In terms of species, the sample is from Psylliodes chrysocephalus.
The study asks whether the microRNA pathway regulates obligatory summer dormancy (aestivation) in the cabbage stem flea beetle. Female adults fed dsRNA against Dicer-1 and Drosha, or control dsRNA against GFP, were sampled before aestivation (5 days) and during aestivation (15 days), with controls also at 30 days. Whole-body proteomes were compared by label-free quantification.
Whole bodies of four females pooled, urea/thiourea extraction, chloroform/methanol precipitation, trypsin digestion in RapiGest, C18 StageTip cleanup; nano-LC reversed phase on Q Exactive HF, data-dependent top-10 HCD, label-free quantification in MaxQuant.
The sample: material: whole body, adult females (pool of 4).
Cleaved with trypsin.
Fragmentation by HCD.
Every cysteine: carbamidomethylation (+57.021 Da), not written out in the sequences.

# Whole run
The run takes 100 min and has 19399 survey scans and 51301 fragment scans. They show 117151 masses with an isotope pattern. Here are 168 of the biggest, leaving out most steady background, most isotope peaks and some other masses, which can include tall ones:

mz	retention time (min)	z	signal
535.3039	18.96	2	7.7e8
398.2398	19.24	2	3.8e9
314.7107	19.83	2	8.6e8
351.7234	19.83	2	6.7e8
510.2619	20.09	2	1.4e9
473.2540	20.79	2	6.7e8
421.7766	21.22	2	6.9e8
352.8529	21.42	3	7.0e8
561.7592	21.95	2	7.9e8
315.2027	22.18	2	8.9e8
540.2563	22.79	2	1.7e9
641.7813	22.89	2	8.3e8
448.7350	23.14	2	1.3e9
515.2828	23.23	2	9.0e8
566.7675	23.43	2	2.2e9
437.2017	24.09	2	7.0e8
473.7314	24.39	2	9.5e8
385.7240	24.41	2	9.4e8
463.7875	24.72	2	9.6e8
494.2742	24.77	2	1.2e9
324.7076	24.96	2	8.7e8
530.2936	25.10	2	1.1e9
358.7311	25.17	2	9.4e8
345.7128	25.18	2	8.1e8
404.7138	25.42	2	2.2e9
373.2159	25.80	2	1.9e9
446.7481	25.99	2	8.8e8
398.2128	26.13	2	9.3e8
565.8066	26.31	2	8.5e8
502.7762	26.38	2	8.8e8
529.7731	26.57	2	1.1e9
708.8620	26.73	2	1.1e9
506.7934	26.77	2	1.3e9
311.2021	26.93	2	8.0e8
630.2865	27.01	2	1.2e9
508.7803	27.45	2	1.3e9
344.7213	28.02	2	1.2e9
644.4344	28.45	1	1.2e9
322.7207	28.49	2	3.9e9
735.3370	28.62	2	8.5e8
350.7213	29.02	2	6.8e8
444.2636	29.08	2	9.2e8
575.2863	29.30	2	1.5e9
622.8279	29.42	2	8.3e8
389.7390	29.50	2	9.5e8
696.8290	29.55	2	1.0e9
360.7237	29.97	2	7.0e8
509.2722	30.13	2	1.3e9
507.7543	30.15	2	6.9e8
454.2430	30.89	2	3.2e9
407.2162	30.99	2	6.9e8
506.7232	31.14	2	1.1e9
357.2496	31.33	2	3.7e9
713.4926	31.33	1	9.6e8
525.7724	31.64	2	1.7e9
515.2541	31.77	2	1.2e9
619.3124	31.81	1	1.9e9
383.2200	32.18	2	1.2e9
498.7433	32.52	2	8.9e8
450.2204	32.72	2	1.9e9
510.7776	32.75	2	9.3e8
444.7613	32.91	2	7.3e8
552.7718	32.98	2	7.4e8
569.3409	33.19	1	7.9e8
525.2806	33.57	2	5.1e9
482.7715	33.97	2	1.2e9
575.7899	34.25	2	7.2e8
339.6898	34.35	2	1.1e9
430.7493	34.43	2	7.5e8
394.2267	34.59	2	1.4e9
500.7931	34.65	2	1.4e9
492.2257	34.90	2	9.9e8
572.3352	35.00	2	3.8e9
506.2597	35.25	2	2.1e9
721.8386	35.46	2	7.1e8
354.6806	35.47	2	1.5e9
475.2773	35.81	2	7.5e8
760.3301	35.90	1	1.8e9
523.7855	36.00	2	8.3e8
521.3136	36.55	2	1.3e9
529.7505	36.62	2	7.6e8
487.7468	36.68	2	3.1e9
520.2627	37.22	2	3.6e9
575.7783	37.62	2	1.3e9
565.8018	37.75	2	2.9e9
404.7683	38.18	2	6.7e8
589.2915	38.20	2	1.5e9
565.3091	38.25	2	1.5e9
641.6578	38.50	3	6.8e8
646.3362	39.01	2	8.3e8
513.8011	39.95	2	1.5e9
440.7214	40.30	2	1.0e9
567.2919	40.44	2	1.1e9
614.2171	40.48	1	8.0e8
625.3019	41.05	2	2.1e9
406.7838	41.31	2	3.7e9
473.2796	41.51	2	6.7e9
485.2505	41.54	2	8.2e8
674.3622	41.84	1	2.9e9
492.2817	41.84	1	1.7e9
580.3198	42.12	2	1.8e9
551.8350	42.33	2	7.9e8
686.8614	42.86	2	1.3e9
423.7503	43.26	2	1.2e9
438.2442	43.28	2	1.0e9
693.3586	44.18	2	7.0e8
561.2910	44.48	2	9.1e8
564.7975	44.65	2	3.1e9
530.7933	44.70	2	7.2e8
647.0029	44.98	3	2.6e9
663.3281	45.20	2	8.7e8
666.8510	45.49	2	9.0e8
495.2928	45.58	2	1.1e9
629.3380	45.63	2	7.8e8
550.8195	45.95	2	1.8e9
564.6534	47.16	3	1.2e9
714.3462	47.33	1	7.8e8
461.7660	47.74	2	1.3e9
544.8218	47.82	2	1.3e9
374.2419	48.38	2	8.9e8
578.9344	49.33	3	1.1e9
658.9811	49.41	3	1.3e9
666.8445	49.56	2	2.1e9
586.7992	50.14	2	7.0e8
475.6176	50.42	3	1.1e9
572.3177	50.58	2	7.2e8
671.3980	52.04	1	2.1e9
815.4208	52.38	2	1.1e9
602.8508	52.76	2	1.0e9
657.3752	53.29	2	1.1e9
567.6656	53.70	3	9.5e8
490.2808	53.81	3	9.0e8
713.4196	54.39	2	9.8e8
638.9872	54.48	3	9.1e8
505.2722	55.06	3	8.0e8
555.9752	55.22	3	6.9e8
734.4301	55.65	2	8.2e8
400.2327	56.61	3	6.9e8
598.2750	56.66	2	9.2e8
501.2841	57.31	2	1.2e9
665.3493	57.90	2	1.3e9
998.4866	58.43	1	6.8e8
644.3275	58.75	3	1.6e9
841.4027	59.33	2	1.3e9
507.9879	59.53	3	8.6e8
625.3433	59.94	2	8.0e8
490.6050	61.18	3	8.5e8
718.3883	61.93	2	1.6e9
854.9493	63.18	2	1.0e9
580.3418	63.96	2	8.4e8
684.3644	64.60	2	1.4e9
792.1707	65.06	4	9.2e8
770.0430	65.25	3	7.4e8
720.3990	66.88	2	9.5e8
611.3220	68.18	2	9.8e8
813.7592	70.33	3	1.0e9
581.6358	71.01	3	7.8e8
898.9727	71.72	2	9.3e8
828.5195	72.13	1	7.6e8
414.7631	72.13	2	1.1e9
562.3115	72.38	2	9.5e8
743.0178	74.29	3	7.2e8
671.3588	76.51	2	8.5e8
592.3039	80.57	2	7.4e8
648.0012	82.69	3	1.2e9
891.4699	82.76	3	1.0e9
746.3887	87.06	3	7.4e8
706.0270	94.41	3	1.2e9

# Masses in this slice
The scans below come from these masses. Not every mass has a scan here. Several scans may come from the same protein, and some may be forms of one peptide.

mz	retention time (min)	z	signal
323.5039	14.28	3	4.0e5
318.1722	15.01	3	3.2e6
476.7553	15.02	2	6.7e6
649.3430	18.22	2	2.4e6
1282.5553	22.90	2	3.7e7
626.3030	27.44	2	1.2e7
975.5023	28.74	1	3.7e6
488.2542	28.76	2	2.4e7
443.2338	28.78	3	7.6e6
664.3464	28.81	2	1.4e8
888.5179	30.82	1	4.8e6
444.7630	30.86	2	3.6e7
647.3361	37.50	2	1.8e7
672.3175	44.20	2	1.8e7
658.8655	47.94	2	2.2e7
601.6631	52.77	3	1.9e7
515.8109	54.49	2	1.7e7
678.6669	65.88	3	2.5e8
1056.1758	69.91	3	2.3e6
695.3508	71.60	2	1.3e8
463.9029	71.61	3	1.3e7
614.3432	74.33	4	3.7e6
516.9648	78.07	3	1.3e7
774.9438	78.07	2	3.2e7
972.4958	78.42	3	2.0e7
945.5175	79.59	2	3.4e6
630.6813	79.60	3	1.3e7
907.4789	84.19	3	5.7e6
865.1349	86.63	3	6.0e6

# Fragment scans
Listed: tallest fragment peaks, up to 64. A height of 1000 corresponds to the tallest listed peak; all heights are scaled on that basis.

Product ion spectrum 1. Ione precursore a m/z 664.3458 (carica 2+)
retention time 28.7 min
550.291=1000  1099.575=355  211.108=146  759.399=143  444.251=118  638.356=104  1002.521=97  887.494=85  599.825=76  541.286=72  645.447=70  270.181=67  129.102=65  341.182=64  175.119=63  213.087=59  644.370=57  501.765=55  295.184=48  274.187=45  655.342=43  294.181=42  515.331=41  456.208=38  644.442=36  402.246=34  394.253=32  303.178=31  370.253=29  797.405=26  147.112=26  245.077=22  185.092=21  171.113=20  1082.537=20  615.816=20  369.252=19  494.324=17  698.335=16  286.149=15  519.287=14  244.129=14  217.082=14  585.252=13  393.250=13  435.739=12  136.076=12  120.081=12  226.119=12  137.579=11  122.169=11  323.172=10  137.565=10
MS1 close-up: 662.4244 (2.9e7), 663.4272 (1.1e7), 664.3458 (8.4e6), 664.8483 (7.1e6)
First choice: [Acetyl]-SVPDKDELVQR
ID confidence: 99%
Lower-ranked matches: nothing close
Source protein: 14-3-3 protein zeta (PSYICH_LOCUS4650, A0A9P0G881)
Annotated peaks: y1 (175.119), int PD-CO (185.092), b2-H2O (211.108), int PD (213.087), int DE-CO (217.082), int DK (244.129), int DE (245.077), y2-NH3 (286.149), y2 (303.178), int PDK (341.182), y3 (402.246), y7-NH3²⁺ (435.739), y7²⁺ (444.251), int PDKD (456.208), y8²⁺ (501.765), y4 (515.331), y9-H2O²⁺ (541.286), y9²⁺ (550.291), int PDKDE (585.252), y10²⁺ (599.825), y5 (644.370), p-H2O²⁺ (655.342), int PDKDEL (698.335), y6 (759.399), y7 (887.494), y8 (1002.521), y9 (1099.575)

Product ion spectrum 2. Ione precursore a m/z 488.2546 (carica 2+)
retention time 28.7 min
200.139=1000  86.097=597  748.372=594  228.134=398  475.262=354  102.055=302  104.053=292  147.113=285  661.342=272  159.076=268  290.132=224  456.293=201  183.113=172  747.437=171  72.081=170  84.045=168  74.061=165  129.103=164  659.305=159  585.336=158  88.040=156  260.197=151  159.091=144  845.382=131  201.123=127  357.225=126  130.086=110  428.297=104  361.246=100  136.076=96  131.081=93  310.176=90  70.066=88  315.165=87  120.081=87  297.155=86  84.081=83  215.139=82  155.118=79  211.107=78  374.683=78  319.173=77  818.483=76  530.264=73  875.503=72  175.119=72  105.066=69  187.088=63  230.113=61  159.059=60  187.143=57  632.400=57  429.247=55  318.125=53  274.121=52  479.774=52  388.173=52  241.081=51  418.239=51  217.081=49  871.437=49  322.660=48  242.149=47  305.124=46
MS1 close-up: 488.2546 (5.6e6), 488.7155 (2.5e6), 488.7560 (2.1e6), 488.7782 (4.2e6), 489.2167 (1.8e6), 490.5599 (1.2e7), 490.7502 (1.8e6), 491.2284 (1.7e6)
First choice: NLSWGVSGR
ID confidence: 99%
Lower-ranked matches: nothing close
Source protein: Saccharopine dehydrogenase NADP binding domain-containing protein (PSYICH_LOCUS12956, A0A9P0D3T0)
Annotated peaks: imm. V (72.081), imm. L/I (86.097), imm. W (159.091), y1 (175.119), int LS-H2O (183.113), a2 (200.139), int LS (201.123), b2-NH3 (211.107), b2 (228.134), int SW (274.121), b3-H2O (297.155), b3 (315.165), y3 (319.173), y6-NH3²⁺ (322.660), y4 (418.239), y5 (475.262), y6 (661.342), y7 (748.372)

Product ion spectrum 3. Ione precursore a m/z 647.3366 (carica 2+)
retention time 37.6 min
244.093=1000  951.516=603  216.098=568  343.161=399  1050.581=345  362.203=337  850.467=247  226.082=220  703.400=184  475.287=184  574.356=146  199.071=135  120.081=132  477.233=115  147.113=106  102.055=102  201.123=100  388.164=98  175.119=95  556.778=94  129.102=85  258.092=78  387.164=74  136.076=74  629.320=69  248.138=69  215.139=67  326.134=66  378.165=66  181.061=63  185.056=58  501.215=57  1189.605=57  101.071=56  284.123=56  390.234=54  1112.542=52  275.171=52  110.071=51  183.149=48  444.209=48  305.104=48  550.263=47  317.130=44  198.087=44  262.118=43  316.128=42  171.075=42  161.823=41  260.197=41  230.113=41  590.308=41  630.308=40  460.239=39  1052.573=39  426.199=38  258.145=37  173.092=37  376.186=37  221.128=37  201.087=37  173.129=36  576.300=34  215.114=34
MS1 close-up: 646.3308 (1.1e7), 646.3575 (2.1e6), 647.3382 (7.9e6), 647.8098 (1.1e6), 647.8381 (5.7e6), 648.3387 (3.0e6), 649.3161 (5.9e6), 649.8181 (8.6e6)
First choice: NEVTFEVISQK
ID confidence: 99%
Lower-ranked matches: nothing close
Source protein: Saccharopine dehydrogenase NADP binding domain-containing protein (PSYICH_LOCUS12956, A0A9P0D3T0)
Annotated peaks: imm. Q (101.071), imm. E (102.055), imm. F (120.081), y1-H2O (129.102), y1 (147.113), int VT-CO (173.129), int VT (201.123), a2 (216.098), b2-H2O (226.082), b2 (244.093), y2-NH3 (258.145), y2 (275.171), b3-NH3 (326.134), b3 (343.161), y3 (362.203), int FEV (376.186), int TFE (378.165), b4-H2O (426.199), b4 (444.209), y4 (475.287), int EVTF (477.233), y5 (574.356), y6 (703.400), y7 (850.467), y8 (951.516), y9 (1050.581)

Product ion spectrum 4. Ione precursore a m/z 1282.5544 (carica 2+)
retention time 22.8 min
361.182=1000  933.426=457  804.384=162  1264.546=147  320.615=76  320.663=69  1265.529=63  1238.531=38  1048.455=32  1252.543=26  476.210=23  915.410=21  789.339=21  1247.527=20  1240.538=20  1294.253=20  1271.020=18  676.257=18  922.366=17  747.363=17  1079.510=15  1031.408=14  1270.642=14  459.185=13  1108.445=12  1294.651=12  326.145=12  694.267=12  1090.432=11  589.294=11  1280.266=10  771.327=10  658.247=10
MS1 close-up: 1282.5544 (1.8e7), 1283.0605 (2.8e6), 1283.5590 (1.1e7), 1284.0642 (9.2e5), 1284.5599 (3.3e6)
First choice: no reliable match

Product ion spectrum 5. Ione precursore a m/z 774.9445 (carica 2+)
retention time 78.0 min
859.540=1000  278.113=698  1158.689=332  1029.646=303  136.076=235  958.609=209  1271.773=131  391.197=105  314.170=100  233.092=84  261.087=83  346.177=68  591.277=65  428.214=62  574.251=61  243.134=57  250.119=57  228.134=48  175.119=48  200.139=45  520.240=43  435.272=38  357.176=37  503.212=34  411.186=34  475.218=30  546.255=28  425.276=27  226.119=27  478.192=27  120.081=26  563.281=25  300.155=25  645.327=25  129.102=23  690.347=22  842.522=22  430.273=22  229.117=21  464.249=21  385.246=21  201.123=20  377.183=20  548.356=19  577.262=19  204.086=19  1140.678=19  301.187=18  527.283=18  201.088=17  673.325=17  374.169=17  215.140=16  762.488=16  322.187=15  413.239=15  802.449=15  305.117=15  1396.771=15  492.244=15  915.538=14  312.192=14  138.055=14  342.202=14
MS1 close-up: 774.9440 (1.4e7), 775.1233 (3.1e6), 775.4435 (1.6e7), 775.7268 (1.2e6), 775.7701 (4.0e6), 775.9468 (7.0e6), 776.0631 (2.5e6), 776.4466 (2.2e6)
First choice: YNIEAVPTLILFR
ID confidence: 99%
Lower-ranked matches: nothing close
Source protein: Glutaredoxin 3 (PSYICH_LOCUS1721, A0A9P0CLJ3)
Annotated peaks: imm. F (120.081), imm. Y (136.076), y1 (175.119), int NI-CO (200.139), int EA (201.088), int TL (215.140), int NI (228.134), int IE (243.134), a2 (250.119), b2-NH3 (261.087), b2 (278.113), int EAV (300.155), int PTL (312.192), int IEA (314.170), y2 (322.187), int NIE (357.176), b3-NH3 (374.169), b3 (391.197), int IEAV (413.239), int PTLI (425.276), int NIEA (428.214), y7²⁺ (430.273), y3 (435.272), a4 (492.244), b4-NH3 (503.212), b4 (520.240), y4 (548.356), a5 (563.281), b5-NH3 (574.251), b5 (591.277), b6-NH3 (673.325), b6 (690.347), y6 (762.488), y7 (859.540), y8 (958.609), y9 (1029.646), y10-H2O (1140.678), y10 (1158.689), y11 (1271.773)

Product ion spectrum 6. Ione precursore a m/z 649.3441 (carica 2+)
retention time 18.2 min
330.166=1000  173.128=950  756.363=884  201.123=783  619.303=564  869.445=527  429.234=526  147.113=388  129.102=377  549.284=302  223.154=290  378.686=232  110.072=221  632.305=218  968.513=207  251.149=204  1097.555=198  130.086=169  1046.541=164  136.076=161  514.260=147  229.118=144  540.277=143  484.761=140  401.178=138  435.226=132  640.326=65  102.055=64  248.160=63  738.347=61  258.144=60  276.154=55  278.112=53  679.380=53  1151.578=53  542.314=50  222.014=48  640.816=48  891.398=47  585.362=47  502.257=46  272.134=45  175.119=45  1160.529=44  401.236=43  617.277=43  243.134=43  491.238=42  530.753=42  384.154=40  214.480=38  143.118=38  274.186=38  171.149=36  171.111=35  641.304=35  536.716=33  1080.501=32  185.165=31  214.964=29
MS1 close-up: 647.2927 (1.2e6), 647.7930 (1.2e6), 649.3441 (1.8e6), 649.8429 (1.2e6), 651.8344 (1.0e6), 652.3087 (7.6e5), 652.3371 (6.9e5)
First choice: SLEVIHGANTEK
ID confidence: 99%
Lower-ranked matches: nothing close
Source protein: Glutaredoxin 3 (PSYICH_LOCUS1721, A0A9P0CLJ3)
Annotated peaks: imm. E (102.055), imm. H (110.072), y1-H2O (129.102), y1-NH3 (130.086), y1 (147.113), a2 (173.128), b2 (201.123), int IH-CO (223.154), int EV (229.118), int LE (243.134), int IH (251.149), y2-H2O (258.144), y2 (276.154), b3 (330.166), y7²⁺ (378.686), a4 (401.236), b4 (429.234), y8²⁺ (435.226), y9²⁺ (484.761), y10-H2O²⁺ (540.277), b5 (542.314), y10²⁺ (549.284), y6 (619.303), p-H2O²⁺ (640.326), b6 (679.380), y7-H2O (738.347), y7 (756.363), y8 (869.445), y9 (968.513), y10 (1097.555), b11 (1151.578)

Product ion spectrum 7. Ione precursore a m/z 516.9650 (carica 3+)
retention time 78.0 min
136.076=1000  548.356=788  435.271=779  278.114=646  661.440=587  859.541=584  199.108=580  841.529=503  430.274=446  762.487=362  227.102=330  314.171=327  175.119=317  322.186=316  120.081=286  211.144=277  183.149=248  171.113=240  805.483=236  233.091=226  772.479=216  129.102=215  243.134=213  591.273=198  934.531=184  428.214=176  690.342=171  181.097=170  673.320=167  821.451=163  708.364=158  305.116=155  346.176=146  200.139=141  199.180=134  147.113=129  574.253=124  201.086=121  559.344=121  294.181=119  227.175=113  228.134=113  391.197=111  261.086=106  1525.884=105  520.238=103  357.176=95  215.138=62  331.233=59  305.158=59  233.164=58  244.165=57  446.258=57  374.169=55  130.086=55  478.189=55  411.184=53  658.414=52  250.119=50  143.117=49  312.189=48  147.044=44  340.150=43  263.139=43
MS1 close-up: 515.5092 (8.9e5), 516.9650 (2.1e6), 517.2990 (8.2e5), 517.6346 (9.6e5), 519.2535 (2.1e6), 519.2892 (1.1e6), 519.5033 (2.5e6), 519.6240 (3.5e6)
The same neutral mass as scan 5, in a different charge state and at about the same time. Recurring here: scan 5's b6, y1, y2, y3, y4, y6, y7 and y7²⁺.
First choice: YNIEAVPTLILFR
ID confidence: 99%
Lower-ranked matches: nothing close
Source protein: Glutaredoxin 3 (PSYICH_LOCUS1721, A0A9P0CLJ3)
Annotated peaks: imm. F (120.081), imm. Y (136.076), int AV-CO (143.117), int AV (171.113), y1 (175.119), int PT-H2O (181.097), int PT (199.108), int LI-CO (199.180), int NI-CO (200.139), int EA (201.086), int TL (215.138), int LI (227.175), int NI (228.134), int IE (243.134), a2 (250.119), b2-NH3 (261.086), b2 (278.114), int PTL-H2O (294.181), y2-NH3 (305.158), int PTL (312.189), int IEA (314.171), y2 (322.186), int NIE (357.176), b3-NH3 (374.169), b3 (391.197), int NIEA (428.214), y7²⁺ (430.274), y3 (435.271), b4 (520.238), y4 (548.356), b5-NH3 (574.253), b5 (591.273), y5 (661.440), b6-NH3 (673.320), b6 (690.342), y6 (762.487), y7-H2O (841.529), y7 (859.541)

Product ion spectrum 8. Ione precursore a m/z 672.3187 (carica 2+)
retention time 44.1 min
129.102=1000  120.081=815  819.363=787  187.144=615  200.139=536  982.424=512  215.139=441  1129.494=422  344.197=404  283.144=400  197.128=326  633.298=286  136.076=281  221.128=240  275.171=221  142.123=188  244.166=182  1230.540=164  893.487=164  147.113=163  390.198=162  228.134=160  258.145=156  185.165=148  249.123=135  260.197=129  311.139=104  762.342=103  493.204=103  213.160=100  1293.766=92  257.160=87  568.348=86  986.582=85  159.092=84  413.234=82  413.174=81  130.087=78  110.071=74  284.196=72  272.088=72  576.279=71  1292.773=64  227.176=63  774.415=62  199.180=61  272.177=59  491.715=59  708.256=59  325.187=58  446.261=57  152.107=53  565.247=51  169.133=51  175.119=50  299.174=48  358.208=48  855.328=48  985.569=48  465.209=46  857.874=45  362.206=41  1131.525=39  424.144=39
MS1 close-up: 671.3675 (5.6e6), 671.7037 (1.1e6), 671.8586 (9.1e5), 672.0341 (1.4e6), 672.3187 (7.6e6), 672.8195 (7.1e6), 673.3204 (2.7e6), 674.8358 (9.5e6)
First choice: ITFYGEGWDQK
ID confidence: 99%
Lower-ranked matches: nothing close
Source protein: Saccharopine dehydrogenase NADP binding domain-containing protein (PSYICH_LOCUS12956, A0A9P0D3T0)
Annotated peaks: imm. F (120.081), y1-H2O (129.102), y1-NH3 (130.087), imm. Y (136.076), y1 (147.113), imm. W (159.092), a2 (187.144), b2-H2O (197.128), b2 (215.139), int TF-CO (221.128), int TF (249.123), y2-H2O (257.160), y2-NH3 (258.145), y2 (275.171), int FY-CO (283.144), int FY (311.139), b3-H2O (344.197), b3 (362.206), y3 (390.198), y8²⁺ (491.715), y9²⁺ (565.247), y4 (576.279), y5 (633.298), y6 (762.342), y7 (819.363), y8 (982.424), y9 (1129.494), y10 (1230.540)

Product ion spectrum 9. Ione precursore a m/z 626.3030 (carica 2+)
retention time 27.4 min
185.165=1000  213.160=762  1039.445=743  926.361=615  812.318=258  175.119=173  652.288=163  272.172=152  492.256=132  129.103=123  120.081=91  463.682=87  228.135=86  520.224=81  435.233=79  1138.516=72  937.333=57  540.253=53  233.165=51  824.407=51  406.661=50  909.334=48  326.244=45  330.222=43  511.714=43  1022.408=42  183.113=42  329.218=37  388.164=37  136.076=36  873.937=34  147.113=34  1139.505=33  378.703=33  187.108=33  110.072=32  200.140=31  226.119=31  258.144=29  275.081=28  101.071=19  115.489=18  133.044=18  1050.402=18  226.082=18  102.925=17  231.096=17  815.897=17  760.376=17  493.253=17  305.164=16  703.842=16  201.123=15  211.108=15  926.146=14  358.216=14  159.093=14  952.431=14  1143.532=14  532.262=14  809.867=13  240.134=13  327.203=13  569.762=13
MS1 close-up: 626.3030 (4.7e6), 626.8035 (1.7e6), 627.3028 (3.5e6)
First choice: IVINCCGPYR
ID confidence: 99%
Lower-ranked matches: nothing close
Source protein: Saccharopine dehydrogenase NADP binding domain-containing protein (PSYICH_LOCUS12956, A0A9P0D3T0)
Annotated peaks: imm. C(cam) (133.044), imm. Y (136.076), y1 (175.119), a2 (185.165), int IN-CO (200.140), b2 (213.160), int IN (228.135), int NC (275.081), b3 (326.244), int VIN (327.203), int INC (388.164), y6²⁺ (406.661), y3 (435.233), y7²⁺ (463.682), y4 (492.256), y8-NH3²⁺ (511.714), y8²⁺ (520.224), y9²⁺ (569.762), y5 (652.288), y6 (812.318), y7-NH3 (909.334), y7 (926.361), y8 (1039.445), y9 (1138.516)

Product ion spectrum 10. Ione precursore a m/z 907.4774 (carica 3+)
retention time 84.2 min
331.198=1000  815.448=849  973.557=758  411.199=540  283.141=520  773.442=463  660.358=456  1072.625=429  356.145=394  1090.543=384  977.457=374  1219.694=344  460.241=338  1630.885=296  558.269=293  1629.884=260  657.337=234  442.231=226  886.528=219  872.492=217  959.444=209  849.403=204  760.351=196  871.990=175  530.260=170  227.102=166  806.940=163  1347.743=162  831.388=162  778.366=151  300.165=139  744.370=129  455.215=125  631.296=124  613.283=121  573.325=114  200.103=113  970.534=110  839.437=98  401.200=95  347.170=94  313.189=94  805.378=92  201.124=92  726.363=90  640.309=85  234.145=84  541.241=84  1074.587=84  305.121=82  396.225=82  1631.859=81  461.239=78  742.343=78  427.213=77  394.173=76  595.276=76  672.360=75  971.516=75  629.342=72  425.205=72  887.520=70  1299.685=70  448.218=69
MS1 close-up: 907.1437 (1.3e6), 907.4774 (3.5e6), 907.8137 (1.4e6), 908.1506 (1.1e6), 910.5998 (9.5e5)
First choice: no peptide assigned

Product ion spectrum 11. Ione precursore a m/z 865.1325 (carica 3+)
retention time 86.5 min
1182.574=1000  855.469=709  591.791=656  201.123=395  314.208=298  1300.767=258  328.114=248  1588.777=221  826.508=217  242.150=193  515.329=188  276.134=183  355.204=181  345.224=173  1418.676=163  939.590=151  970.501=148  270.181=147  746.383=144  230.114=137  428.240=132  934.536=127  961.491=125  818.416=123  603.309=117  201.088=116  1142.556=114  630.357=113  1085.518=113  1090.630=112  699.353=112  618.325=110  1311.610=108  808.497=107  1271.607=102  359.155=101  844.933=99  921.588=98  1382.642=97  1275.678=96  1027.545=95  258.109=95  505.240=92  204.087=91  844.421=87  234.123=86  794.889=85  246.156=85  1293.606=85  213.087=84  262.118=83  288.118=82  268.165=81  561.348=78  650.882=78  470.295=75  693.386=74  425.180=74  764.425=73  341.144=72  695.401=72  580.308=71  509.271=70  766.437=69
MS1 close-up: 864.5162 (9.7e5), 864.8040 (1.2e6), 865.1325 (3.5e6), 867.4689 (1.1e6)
First choice: none found

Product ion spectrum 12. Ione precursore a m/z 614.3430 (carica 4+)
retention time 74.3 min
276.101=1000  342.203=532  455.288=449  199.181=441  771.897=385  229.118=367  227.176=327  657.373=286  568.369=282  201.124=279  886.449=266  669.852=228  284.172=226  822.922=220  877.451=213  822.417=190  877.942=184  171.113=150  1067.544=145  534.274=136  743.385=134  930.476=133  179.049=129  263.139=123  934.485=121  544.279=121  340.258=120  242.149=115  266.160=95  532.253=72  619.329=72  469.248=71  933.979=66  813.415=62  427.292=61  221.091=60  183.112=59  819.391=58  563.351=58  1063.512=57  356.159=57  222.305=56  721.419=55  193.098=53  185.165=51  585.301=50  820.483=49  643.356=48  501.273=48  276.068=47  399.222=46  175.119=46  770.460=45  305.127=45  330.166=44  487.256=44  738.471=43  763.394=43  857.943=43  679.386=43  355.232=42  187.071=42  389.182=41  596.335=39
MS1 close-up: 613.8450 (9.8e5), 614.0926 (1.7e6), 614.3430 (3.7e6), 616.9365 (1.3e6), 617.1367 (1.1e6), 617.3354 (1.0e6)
First choice: LDIILLGATGFTGIHCIPYLHK as its M+2 isotope
ID confidence: 99%
Lower-ranked matches: nothing close
Source protein: Saccharopine dehydrogenase NADP binding domain-containing protein (PSYICH_LOCUS12956, A0A9P0D3T0)
Annotated peaks: int LG (171.113), int II-CO (199.181), a2 (201.124), int II (227.176), b2 (229.118), int LGA (242.149), y2-H2O (266.160), y2 (284.172), int IIL (340.258), b3 (342.203), int LLGA (355.232), a4 (427.292), b4 (455.288), y8²⁺ (534.274), b5 (568.369), y10²⁺ (619.329), y5 (657.373), y11²⁺ (669.852), b7 (738.471), y12²⁺ (743.385), y6 (770.460), y13²⁺ (771.897), y14-H2O²⁺ (813.415), y14²⁺ (822.417), y14²⁺ M+1 (822.922), y15²⁺ (857.943), y16-H2O²⁺ (877.451), y16-NH3²⁺ (877.942), y16²⁺ (886.449), y7 (930.476), y17-H2O²⁺ (933.979), y17-NH3²⁺ (934.485), y8 (1067.544)

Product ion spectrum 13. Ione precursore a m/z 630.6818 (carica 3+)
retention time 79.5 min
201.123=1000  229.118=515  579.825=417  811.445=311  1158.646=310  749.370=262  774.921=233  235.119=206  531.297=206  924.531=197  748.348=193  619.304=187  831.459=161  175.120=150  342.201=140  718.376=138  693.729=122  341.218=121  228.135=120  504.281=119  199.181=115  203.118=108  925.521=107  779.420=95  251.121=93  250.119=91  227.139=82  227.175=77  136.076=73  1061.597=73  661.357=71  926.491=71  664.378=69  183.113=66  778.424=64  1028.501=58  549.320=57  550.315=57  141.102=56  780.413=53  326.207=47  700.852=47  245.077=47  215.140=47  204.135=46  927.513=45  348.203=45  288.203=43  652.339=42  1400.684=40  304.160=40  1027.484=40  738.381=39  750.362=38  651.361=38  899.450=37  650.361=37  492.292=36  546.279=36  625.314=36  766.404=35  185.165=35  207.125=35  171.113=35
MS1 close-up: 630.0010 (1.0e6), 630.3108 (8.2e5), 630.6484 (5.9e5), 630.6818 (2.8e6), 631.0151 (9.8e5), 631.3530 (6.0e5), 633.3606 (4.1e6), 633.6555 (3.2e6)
First choice: DLLLNYPHIFTAGLFR
ID confidence: 99%
Lower-ranked matches: nothing close
Source protein: Saccharopine dehydrogenase NADP binding domain-containing protein (PSYICH_LOCUS12956, A0A9P0D3T0)
Annotated peaks: imm. Y (136.076), int GL (171.113), y1 (175.120), int LL-CO (199.181), a2 (201.123), int PH-CO (207.125), int LL (227.175), int LN (228.135), b2 (229.118), int PH (235.119), int LLN (341.218), b3 (342.201), int PHI (348.203), y4 (492.292), int LLNY (504.281), y9²⁺ (531.297), y10²⁺ (579.825), y11²⁺ (661.357), y6 (664.378), y12²⁺ (718.376), y13-NH3²⁺ (766.404), y13²⁺ (774.921), y7 (811.445), y14²⁺ (831.459), y8 (924.531), y9 (1061.597), y10 (1158.646)

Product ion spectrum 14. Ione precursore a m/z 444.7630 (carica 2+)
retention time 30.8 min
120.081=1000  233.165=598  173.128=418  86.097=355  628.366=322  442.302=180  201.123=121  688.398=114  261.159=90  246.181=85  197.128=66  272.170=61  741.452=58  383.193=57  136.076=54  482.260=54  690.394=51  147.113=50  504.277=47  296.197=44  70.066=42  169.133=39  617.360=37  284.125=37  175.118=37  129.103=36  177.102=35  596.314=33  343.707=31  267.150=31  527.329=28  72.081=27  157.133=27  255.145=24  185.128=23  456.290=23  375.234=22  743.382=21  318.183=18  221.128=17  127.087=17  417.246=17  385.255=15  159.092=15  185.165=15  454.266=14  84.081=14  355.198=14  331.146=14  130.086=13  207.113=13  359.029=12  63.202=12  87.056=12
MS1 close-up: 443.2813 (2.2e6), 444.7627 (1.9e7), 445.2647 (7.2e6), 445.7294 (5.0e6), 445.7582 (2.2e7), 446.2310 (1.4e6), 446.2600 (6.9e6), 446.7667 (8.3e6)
First choice: FLGEPVVK
ID confidence: 99%
Lower-ranked matches: nothing close
Source protein: Saccharopine dehydrogenase NADP binding domain-containing protein (PSYICH_LOCUS12956, A0A9P0D3T0)
Annotated peaks: imm. P (70.066), imm. V (72.081), imm. K-NH3 (84.081), imm. L/I (86.097), imm. F (120.081), y1-H2O (129.103), y1-NH3 (130.086), y1 (147.113), int PV-CO (169.133), int PV (197.128), a2 (233.165), y2 (246.181), b2 (261.159), int GEP (284.125), int PVV (296.197), b3 (318.183), int GEPV (383.193), y4 (442.302), y6 (628.366), y7 (741.452)

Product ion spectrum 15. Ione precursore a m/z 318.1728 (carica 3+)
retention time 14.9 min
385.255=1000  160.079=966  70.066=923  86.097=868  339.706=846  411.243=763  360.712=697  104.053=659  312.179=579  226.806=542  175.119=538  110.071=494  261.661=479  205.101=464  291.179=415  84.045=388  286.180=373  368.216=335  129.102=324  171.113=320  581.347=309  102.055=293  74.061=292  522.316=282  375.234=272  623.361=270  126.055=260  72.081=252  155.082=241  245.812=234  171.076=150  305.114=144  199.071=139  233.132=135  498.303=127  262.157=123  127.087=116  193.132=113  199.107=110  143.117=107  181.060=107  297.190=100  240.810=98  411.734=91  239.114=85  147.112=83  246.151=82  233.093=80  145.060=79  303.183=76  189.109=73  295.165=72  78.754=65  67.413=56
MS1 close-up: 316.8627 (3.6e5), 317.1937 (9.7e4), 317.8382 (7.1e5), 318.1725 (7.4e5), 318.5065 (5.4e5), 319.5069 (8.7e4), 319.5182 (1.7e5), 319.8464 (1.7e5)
First choice: MTPTHPIR
ID confidence: 98%
Lower-ranked matches: nothing close
Source protein: 14-3-3 protein zeta (PSYICH_LOCUS4650, A0A9P0G881)
Annotated peaks: imm. P (70.066), imm. T (74.061), imm. L/I (86.097), imm. M (104.053), imm. H (110.071), int TP-CO (171.113), y1 (175.119), y3²⁺ (193.132), int TP (199.107), a2 (205.101), b2 (233.093), int TH (239.114), y6³⁺ (240.810), y4²⁺ (261.661), y5-H2O²⁺ (303.183), y5²⁺ (312.179), y6²⁺ (360.712), y3 (385.255), y4 (522.316), y5 (623.361)

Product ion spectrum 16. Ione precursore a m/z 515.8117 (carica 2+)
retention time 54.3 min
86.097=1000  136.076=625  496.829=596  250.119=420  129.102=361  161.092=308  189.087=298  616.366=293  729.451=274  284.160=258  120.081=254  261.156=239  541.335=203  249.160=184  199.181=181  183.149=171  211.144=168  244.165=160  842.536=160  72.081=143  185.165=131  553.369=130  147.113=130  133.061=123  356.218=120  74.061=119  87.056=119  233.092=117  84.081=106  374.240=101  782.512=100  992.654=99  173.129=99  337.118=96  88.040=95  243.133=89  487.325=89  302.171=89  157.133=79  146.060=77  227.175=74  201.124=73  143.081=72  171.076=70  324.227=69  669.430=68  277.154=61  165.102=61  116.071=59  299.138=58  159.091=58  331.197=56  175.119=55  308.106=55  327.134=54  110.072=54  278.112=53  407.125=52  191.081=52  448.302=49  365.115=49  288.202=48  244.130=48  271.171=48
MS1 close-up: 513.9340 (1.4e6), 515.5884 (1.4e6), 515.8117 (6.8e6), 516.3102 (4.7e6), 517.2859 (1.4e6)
First choice: TSLIELLNK
ID confidence: 99%
Lower-ranked matches: nothing close
Source protein: Saccharopine dehydrogenase NADP binding domain-containing protein (PSYICH_LOCUS12956, A0A9P0D3T0)
Annotated peaks: a1 (74.061), imm. K-NH3 (84.081), imm. L/I (86.097), imm. N (87.056), y1-H2O (129.102), y1 (147.113), a2 (161.092), b2-H2O (171.076), b2 (189.087), y2-NH3 (244.130), y4²⁺ (244.165), y2 (261.156), b3-H2O (284.160), b3 (302.171), int LIE (356.218), y3 (374.240), y4 (487.325), y5 (616.366), y6 (729.451), y7 (842.536)

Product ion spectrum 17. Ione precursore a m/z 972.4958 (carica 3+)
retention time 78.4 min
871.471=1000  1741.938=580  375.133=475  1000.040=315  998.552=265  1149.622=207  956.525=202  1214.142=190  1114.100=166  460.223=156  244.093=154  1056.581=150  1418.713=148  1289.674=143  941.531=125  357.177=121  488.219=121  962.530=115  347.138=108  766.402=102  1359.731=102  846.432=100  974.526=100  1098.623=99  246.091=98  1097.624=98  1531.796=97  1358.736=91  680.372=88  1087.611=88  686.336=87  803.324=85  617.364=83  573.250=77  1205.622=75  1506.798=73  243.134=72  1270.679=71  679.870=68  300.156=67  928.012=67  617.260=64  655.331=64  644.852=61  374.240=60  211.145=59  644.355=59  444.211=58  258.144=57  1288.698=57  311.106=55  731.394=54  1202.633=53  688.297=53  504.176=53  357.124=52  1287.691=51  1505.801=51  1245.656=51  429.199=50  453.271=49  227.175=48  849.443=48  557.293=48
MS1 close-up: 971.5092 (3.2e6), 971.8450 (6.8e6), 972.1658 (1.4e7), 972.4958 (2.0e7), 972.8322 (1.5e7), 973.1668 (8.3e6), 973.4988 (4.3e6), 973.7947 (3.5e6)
First choice: MGGEIEADLSGIPIIESDIKNDESLLR as its M+1 isotope
ID confidence: 99%
Lower-ranked matches: nothing close
Source protein: Saccharopine dehydrogenase NADP binding domain-containing protein (PSYICH_LOCUS12956, A0A9P0D3T0)
Annotated peaks: int IP (211.145), int II (227.175), int EI (243.134), int GGE (244.093), b3 (246.091), int LSG (258.144), int GEI (300.156), a4 (347.138), b4-H2O (357.124), int GGEI (357.177), b4 (375.133), int GEIE (429.199), int PIIE (453.271), a5 (460.223), b5 (488.219), b6 (617.260), y5 (617.364), int PIIESD (655.331), b7 (688.297), y13²⁺ (766.402), b8 (803.324), y7 (846.432), y15²⁺ (871.471), y16²⁺ (928.012), y17²⁺ (956.525), y8 (974.526), y18²⁺ (1000.040), y19²⁺ (1056.581), y9 (1087.611), y20²⁺ (1114.100), y21²⁺ (1149.622), y10 (1202.633), y22-NH3²⁺ (1205.622), y22²⁺ (1214.142), y23²⁺ (1270.679), y11 (1289.674), y12 (1418.713), y13 (1531.796), y15 (1741.938)

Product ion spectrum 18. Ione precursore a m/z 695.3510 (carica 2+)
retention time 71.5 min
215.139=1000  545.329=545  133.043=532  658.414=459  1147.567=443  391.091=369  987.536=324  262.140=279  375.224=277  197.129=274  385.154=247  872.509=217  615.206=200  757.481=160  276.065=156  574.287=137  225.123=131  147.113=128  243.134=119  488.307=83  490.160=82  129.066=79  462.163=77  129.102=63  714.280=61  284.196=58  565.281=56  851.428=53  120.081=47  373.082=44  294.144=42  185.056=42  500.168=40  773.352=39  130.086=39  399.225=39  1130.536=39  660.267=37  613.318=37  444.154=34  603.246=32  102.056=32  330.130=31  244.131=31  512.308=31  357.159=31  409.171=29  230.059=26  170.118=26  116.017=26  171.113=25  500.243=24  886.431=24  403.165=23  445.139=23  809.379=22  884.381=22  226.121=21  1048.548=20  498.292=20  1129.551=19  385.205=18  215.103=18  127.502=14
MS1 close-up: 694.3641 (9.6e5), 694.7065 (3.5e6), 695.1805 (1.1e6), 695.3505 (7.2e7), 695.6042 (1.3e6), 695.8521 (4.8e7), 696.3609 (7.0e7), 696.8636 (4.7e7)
First choice: EICDDVLGLLDK
ID confidence: 99%
Lower-ranked matches: nothing close
Source protein: 14-3-3 protein zeta (PSYICH_LOCUS4650, A0A9P0G881)
Annotated peaks: a1 (102.056), y1-H2O (129.102), y1-NH3 (130.086), imm. C(cam) (133.043), y1 (147.113), int LG (171.113), int DV (215.103), a2 (215.139), b2-H2O (225.123), b2 (243.134), y2-H2O (244.131), y2 (262.140), int CD (276.065), int LGL (284.196), int DDV (330.130), y3 (375.224), b3-H2O (385.154), int CDD (391.091), int GLLD (399.225), b3 (403.165), y4 (488.307), int CDDV (490.160), y5 (545.329), y10-H2O²⁺ (565.281), y10²⁺ (574.287), b5-H2O (615.206), y6 (658.414), b6-H2O (714.280), y7 (757.481), y8 (872.509), b8-H2O (884.381), y9 (987.536), y10-H2O (1129.551), y10-NH3 (1130.536), y10 (1147.567)

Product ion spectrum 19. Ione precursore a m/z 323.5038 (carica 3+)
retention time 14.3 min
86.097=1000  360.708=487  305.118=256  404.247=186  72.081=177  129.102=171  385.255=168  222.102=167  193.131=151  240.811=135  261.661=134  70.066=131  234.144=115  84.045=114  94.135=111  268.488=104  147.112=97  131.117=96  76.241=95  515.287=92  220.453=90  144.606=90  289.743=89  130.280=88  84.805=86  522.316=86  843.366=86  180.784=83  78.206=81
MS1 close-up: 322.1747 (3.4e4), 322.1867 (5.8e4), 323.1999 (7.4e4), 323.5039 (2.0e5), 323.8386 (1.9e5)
Relative to scan 15, this peptide measures about 15.99 Da heavier. The peaks in common include scan 15's y3, y3²⁺, y4, y4²⁺, y6²⁺ and y6³⁺.
First choice: M[Oxidation]TPTHPIR
ID confidence: 90%
Lower-ranked matches: nothing close
Source protein: 14-3-3 protein zeta (PSYICH_LOCUS4650, A0A9P0G881)
Annotated peaks: imm. P (70.066), imm. L/I (86.097), y2²⁺ (144.606), y3²⁺ (193.131), y6³⁺ (240.811), y4²⁺ (261.661), y6²⁺ (360.708), y3 (385.255), y4 (522.316)

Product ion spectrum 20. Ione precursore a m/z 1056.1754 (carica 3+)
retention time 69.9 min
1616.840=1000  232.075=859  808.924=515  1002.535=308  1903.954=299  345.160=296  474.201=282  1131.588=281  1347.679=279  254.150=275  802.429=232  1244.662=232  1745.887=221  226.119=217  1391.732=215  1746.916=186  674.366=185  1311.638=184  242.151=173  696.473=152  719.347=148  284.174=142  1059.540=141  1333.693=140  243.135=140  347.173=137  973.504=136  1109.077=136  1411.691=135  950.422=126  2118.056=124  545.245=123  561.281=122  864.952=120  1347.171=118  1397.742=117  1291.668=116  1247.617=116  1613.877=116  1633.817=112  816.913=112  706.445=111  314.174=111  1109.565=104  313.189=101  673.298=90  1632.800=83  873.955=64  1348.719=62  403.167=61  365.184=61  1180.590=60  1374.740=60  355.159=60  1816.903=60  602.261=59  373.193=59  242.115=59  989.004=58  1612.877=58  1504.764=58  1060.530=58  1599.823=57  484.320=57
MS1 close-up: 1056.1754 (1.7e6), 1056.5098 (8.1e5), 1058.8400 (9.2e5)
First choice: ACIEAGANYVDVSAEPQFLESIQLNYHK
ID confidence: 99%
Lower-ranked matches: nothing close
Source protein: a variant or close relative of Saccharopine dehydrogenase NADP binding domain-containing protein (PSYICH_LOCUS12956, A0A9P0D3T0)
Annotated peaks: int PQ (226.119), b2 (232.075), int IQ (242.151), int IE (243.135), y2 (284.174), int IEA (314.174), b3 (345.160), int EPQ (355.159), int CIE (403.167), b4 (474.201), b5 (545.245), y4 (561.281), b6 (602.261), b7 (673.298), y5 (674.366), y6 (802.429), y13²⁺ (808.924), b9 (950.422), y8 (1002.535), y18²⁺ (1059.540), y19²⁺ (1109.077), y9 (1131.588), y10 (1244.662), y21²⁺ (1247.617), y23²⁺ (1311.638), y24²⁺ (1347.171), y24²⁺ M+1 (1347.679), y11 (1391.732), y25²⁺ (1411.691), y13-NH3 (1599.823), y13 (1616.840), y14 (1745.887), y15 (1816.903), y16 (1903.954), y18 (2118.056)

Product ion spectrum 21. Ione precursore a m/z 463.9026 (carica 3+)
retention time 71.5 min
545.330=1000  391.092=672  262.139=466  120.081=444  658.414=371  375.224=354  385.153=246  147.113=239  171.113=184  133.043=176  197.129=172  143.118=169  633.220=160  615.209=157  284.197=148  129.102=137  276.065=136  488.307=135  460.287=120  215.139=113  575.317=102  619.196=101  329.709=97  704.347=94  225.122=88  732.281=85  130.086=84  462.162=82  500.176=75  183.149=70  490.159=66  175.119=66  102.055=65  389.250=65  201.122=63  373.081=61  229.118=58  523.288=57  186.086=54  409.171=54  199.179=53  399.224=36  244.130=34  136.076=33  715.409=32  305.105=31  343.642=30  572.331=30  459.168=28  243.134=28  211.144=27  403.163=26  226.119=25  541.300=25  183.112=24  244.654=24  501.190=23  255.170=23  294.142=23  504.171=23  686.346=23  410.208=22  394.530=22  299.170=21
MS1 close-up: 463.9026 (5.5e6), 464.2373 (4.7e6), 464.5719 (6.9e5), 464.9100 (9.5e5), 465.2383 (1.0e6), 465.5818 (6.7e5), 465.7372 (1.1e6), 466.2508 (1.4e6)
Same neutral mass as scan 18, at another charge and at about the same time. Recurring here: that scan's b2, b3, y1, y2, y3, y4, y5 and y6.
First choice: EICDDVLGLLDK
ID confidence: 99%
Lower-ranked matches: nothing close
Source protein: 14-3-3 protein zeta (PSYICH_LOCUS4650, A0A9P0G881)
Annotated peaks: a1 (102.055), y1-H2O (129.102), y1-NH3 (130.086), imm. C(cam) (133.043), int LG-CO (143.118), y1 (147.113), int LG (171.113), int LD-CO (201.122), a2 (215.139), b2-H2O (225.122), int LD (229.118), b2 (243.134), y2-H2O (244.130), y4²⁺ (244.654), y2 (262.139), int CD (276.065), int LGL (284.197), y6²⁺ (329.709), y3 (375.224), b3-H2O (385.153), int CDD (391.092), int GLLD (399.224), b3 (403.163), y4 (488.307), int CDDV (490.159), b4-H2O (500.176), y5 (545.330), b5-H2O (615.209), b5 (633.220), y6 (658.414), b6 (732.281)

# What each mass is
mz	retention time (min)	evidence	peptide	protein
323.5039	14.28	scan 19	M[Oxidation]TPTHPIR	14-3-3 protein zeta (A0A9P0G881)
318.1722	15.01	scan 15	MTPTHPIR	14-3-3 protein zeta (A0A9P0G881)
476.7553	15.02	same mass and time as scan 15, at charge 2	MTPTHPIR	14-3-3 protein zeta (A0A9P0G881)
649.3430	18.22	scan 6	SLEVIHGANTEK	Glutaredoxin 3 (A0A9P0CLJ3)
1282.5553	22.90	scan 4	unassigned	-
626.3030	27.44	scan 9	IVINCCGPYR	Saccharopine dehydrogenase NADP binding domain-containing protein (A0A9P0D3T0)
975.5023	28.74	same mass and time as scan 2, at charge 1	NLSWGVSGR	Saccharopine dehydrogenase NADP binding domain-containing protein (A0A9P0D3T0)
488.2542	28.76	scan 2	NLSWGVSGR	Saccharopine dehydrogenase NADP binding domain-containing protein (A0A9P0D3T0)
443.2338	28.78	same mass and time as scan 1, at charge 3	[Acetyl]-SVPDKDELVQR	14-3-3 protein zeta (A0A9P0G881)
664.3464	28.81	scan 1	[Acetyl]-SVPDKDELVQR	14-3-3 protein zeta (A0A9P0G881)
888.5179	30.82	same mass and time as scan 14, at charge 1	FLGEPVVK	Saccharopine dehydrogenase NADP binding domain-containing protein (A0A9P0D3T0)
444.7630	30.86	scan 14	FLGEPVVK	Saccharopine dehydrogenase NADP binding domain-containing protein (A0A9P0D3T0)
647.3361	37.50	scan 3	NEVTFEVISQK	Saccharopine dehydrogenase NADP binding domain-containing protein (A0A9P0D3T0)
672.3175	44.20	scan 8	ITFYGEGWDQK	Saccharopine dehydrogenase NADP binding domain-containing protein (A0A9P0D3T0)
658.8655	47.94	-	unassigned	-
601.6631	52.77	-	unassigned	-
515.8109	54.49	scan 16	TSLIELLNK	Saccharopine dehydrogenase NADP binding domain-containing protein (A0A9P0D3T0)
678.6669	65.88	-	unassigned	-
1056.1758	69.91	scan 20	ACIEAGANYVDVSAEPQFLESIQLNYHK	a variant or close relative of Saccharopine dehydrogenase NADP binding domain-containing protein (A0A9P0D3T0)
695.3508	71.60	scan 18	EICDDVLGLLDK	14-3-3 protein zeta (A0A9P0G881)
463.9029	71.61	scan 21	EICDDVLGLLDK	14-3-3 protein zeta (A0A9P0G881)
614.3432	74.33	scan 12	LDIILLGATGFTGIHCIPYLHK as its M+2 isotope	Saccharopine dehydrogenase NADP binding domain-containing protein (A0A9P0D3T0)
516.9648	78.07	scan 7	YNIEAVPTLILFR	Glutaredoxin 3 (A0A9P0CLJ3)
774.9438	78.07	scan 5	YNIEAVPTLILFR	Glutaredoxin 3 (A0A9P0CLJ3)
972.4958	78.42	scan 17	MGGEIEADLSGIPIIESDIKNDESLLR as its M+1 isotope	Saccharopine dehydrogenase NADP binding domain-containing protein (A0A9P0D3T0)
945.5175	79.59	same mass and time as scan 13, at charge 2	DLLLNYPHIFTAGLFR	Saccharopine dehydrogenase NADP binding domain-containing protein (A0A9P0D3T0)
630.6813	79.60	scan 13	DLLLNYPHIFTAGLFR	Saccharopine dehydrogenase NADP binding domain-containing protein (A0A9P0D3T0)
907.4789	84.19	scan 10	unassigned	-
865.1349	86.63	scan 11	unassigned	-

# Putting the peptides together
- Scans 1, 15, 18, 19 and 21: 3 peptides of 14-3-3 protein zeta (PSYICH_LOCUS4650, A0A9P0G881). These scans cover residues 2-12, 95-106 and 163-170 of its 248 residues.
- Scans 2, 3, 8, 9, 12, 13, 14, 16, 17 and 20: 10 peptides of Saccharopine dehydrogenase NADP binding domain-containing protein (PSYICH_LOCUS12956, A0A9P0D3T0) or of its close relatives.
- Scans 5, 6 and 7: 2 peptides of Glutaredoxin 3 (PSYICH_LOCUS1721, A0A9P0CLJ3). These scans cover residues 69-81 and 85-96 of its 214 residues.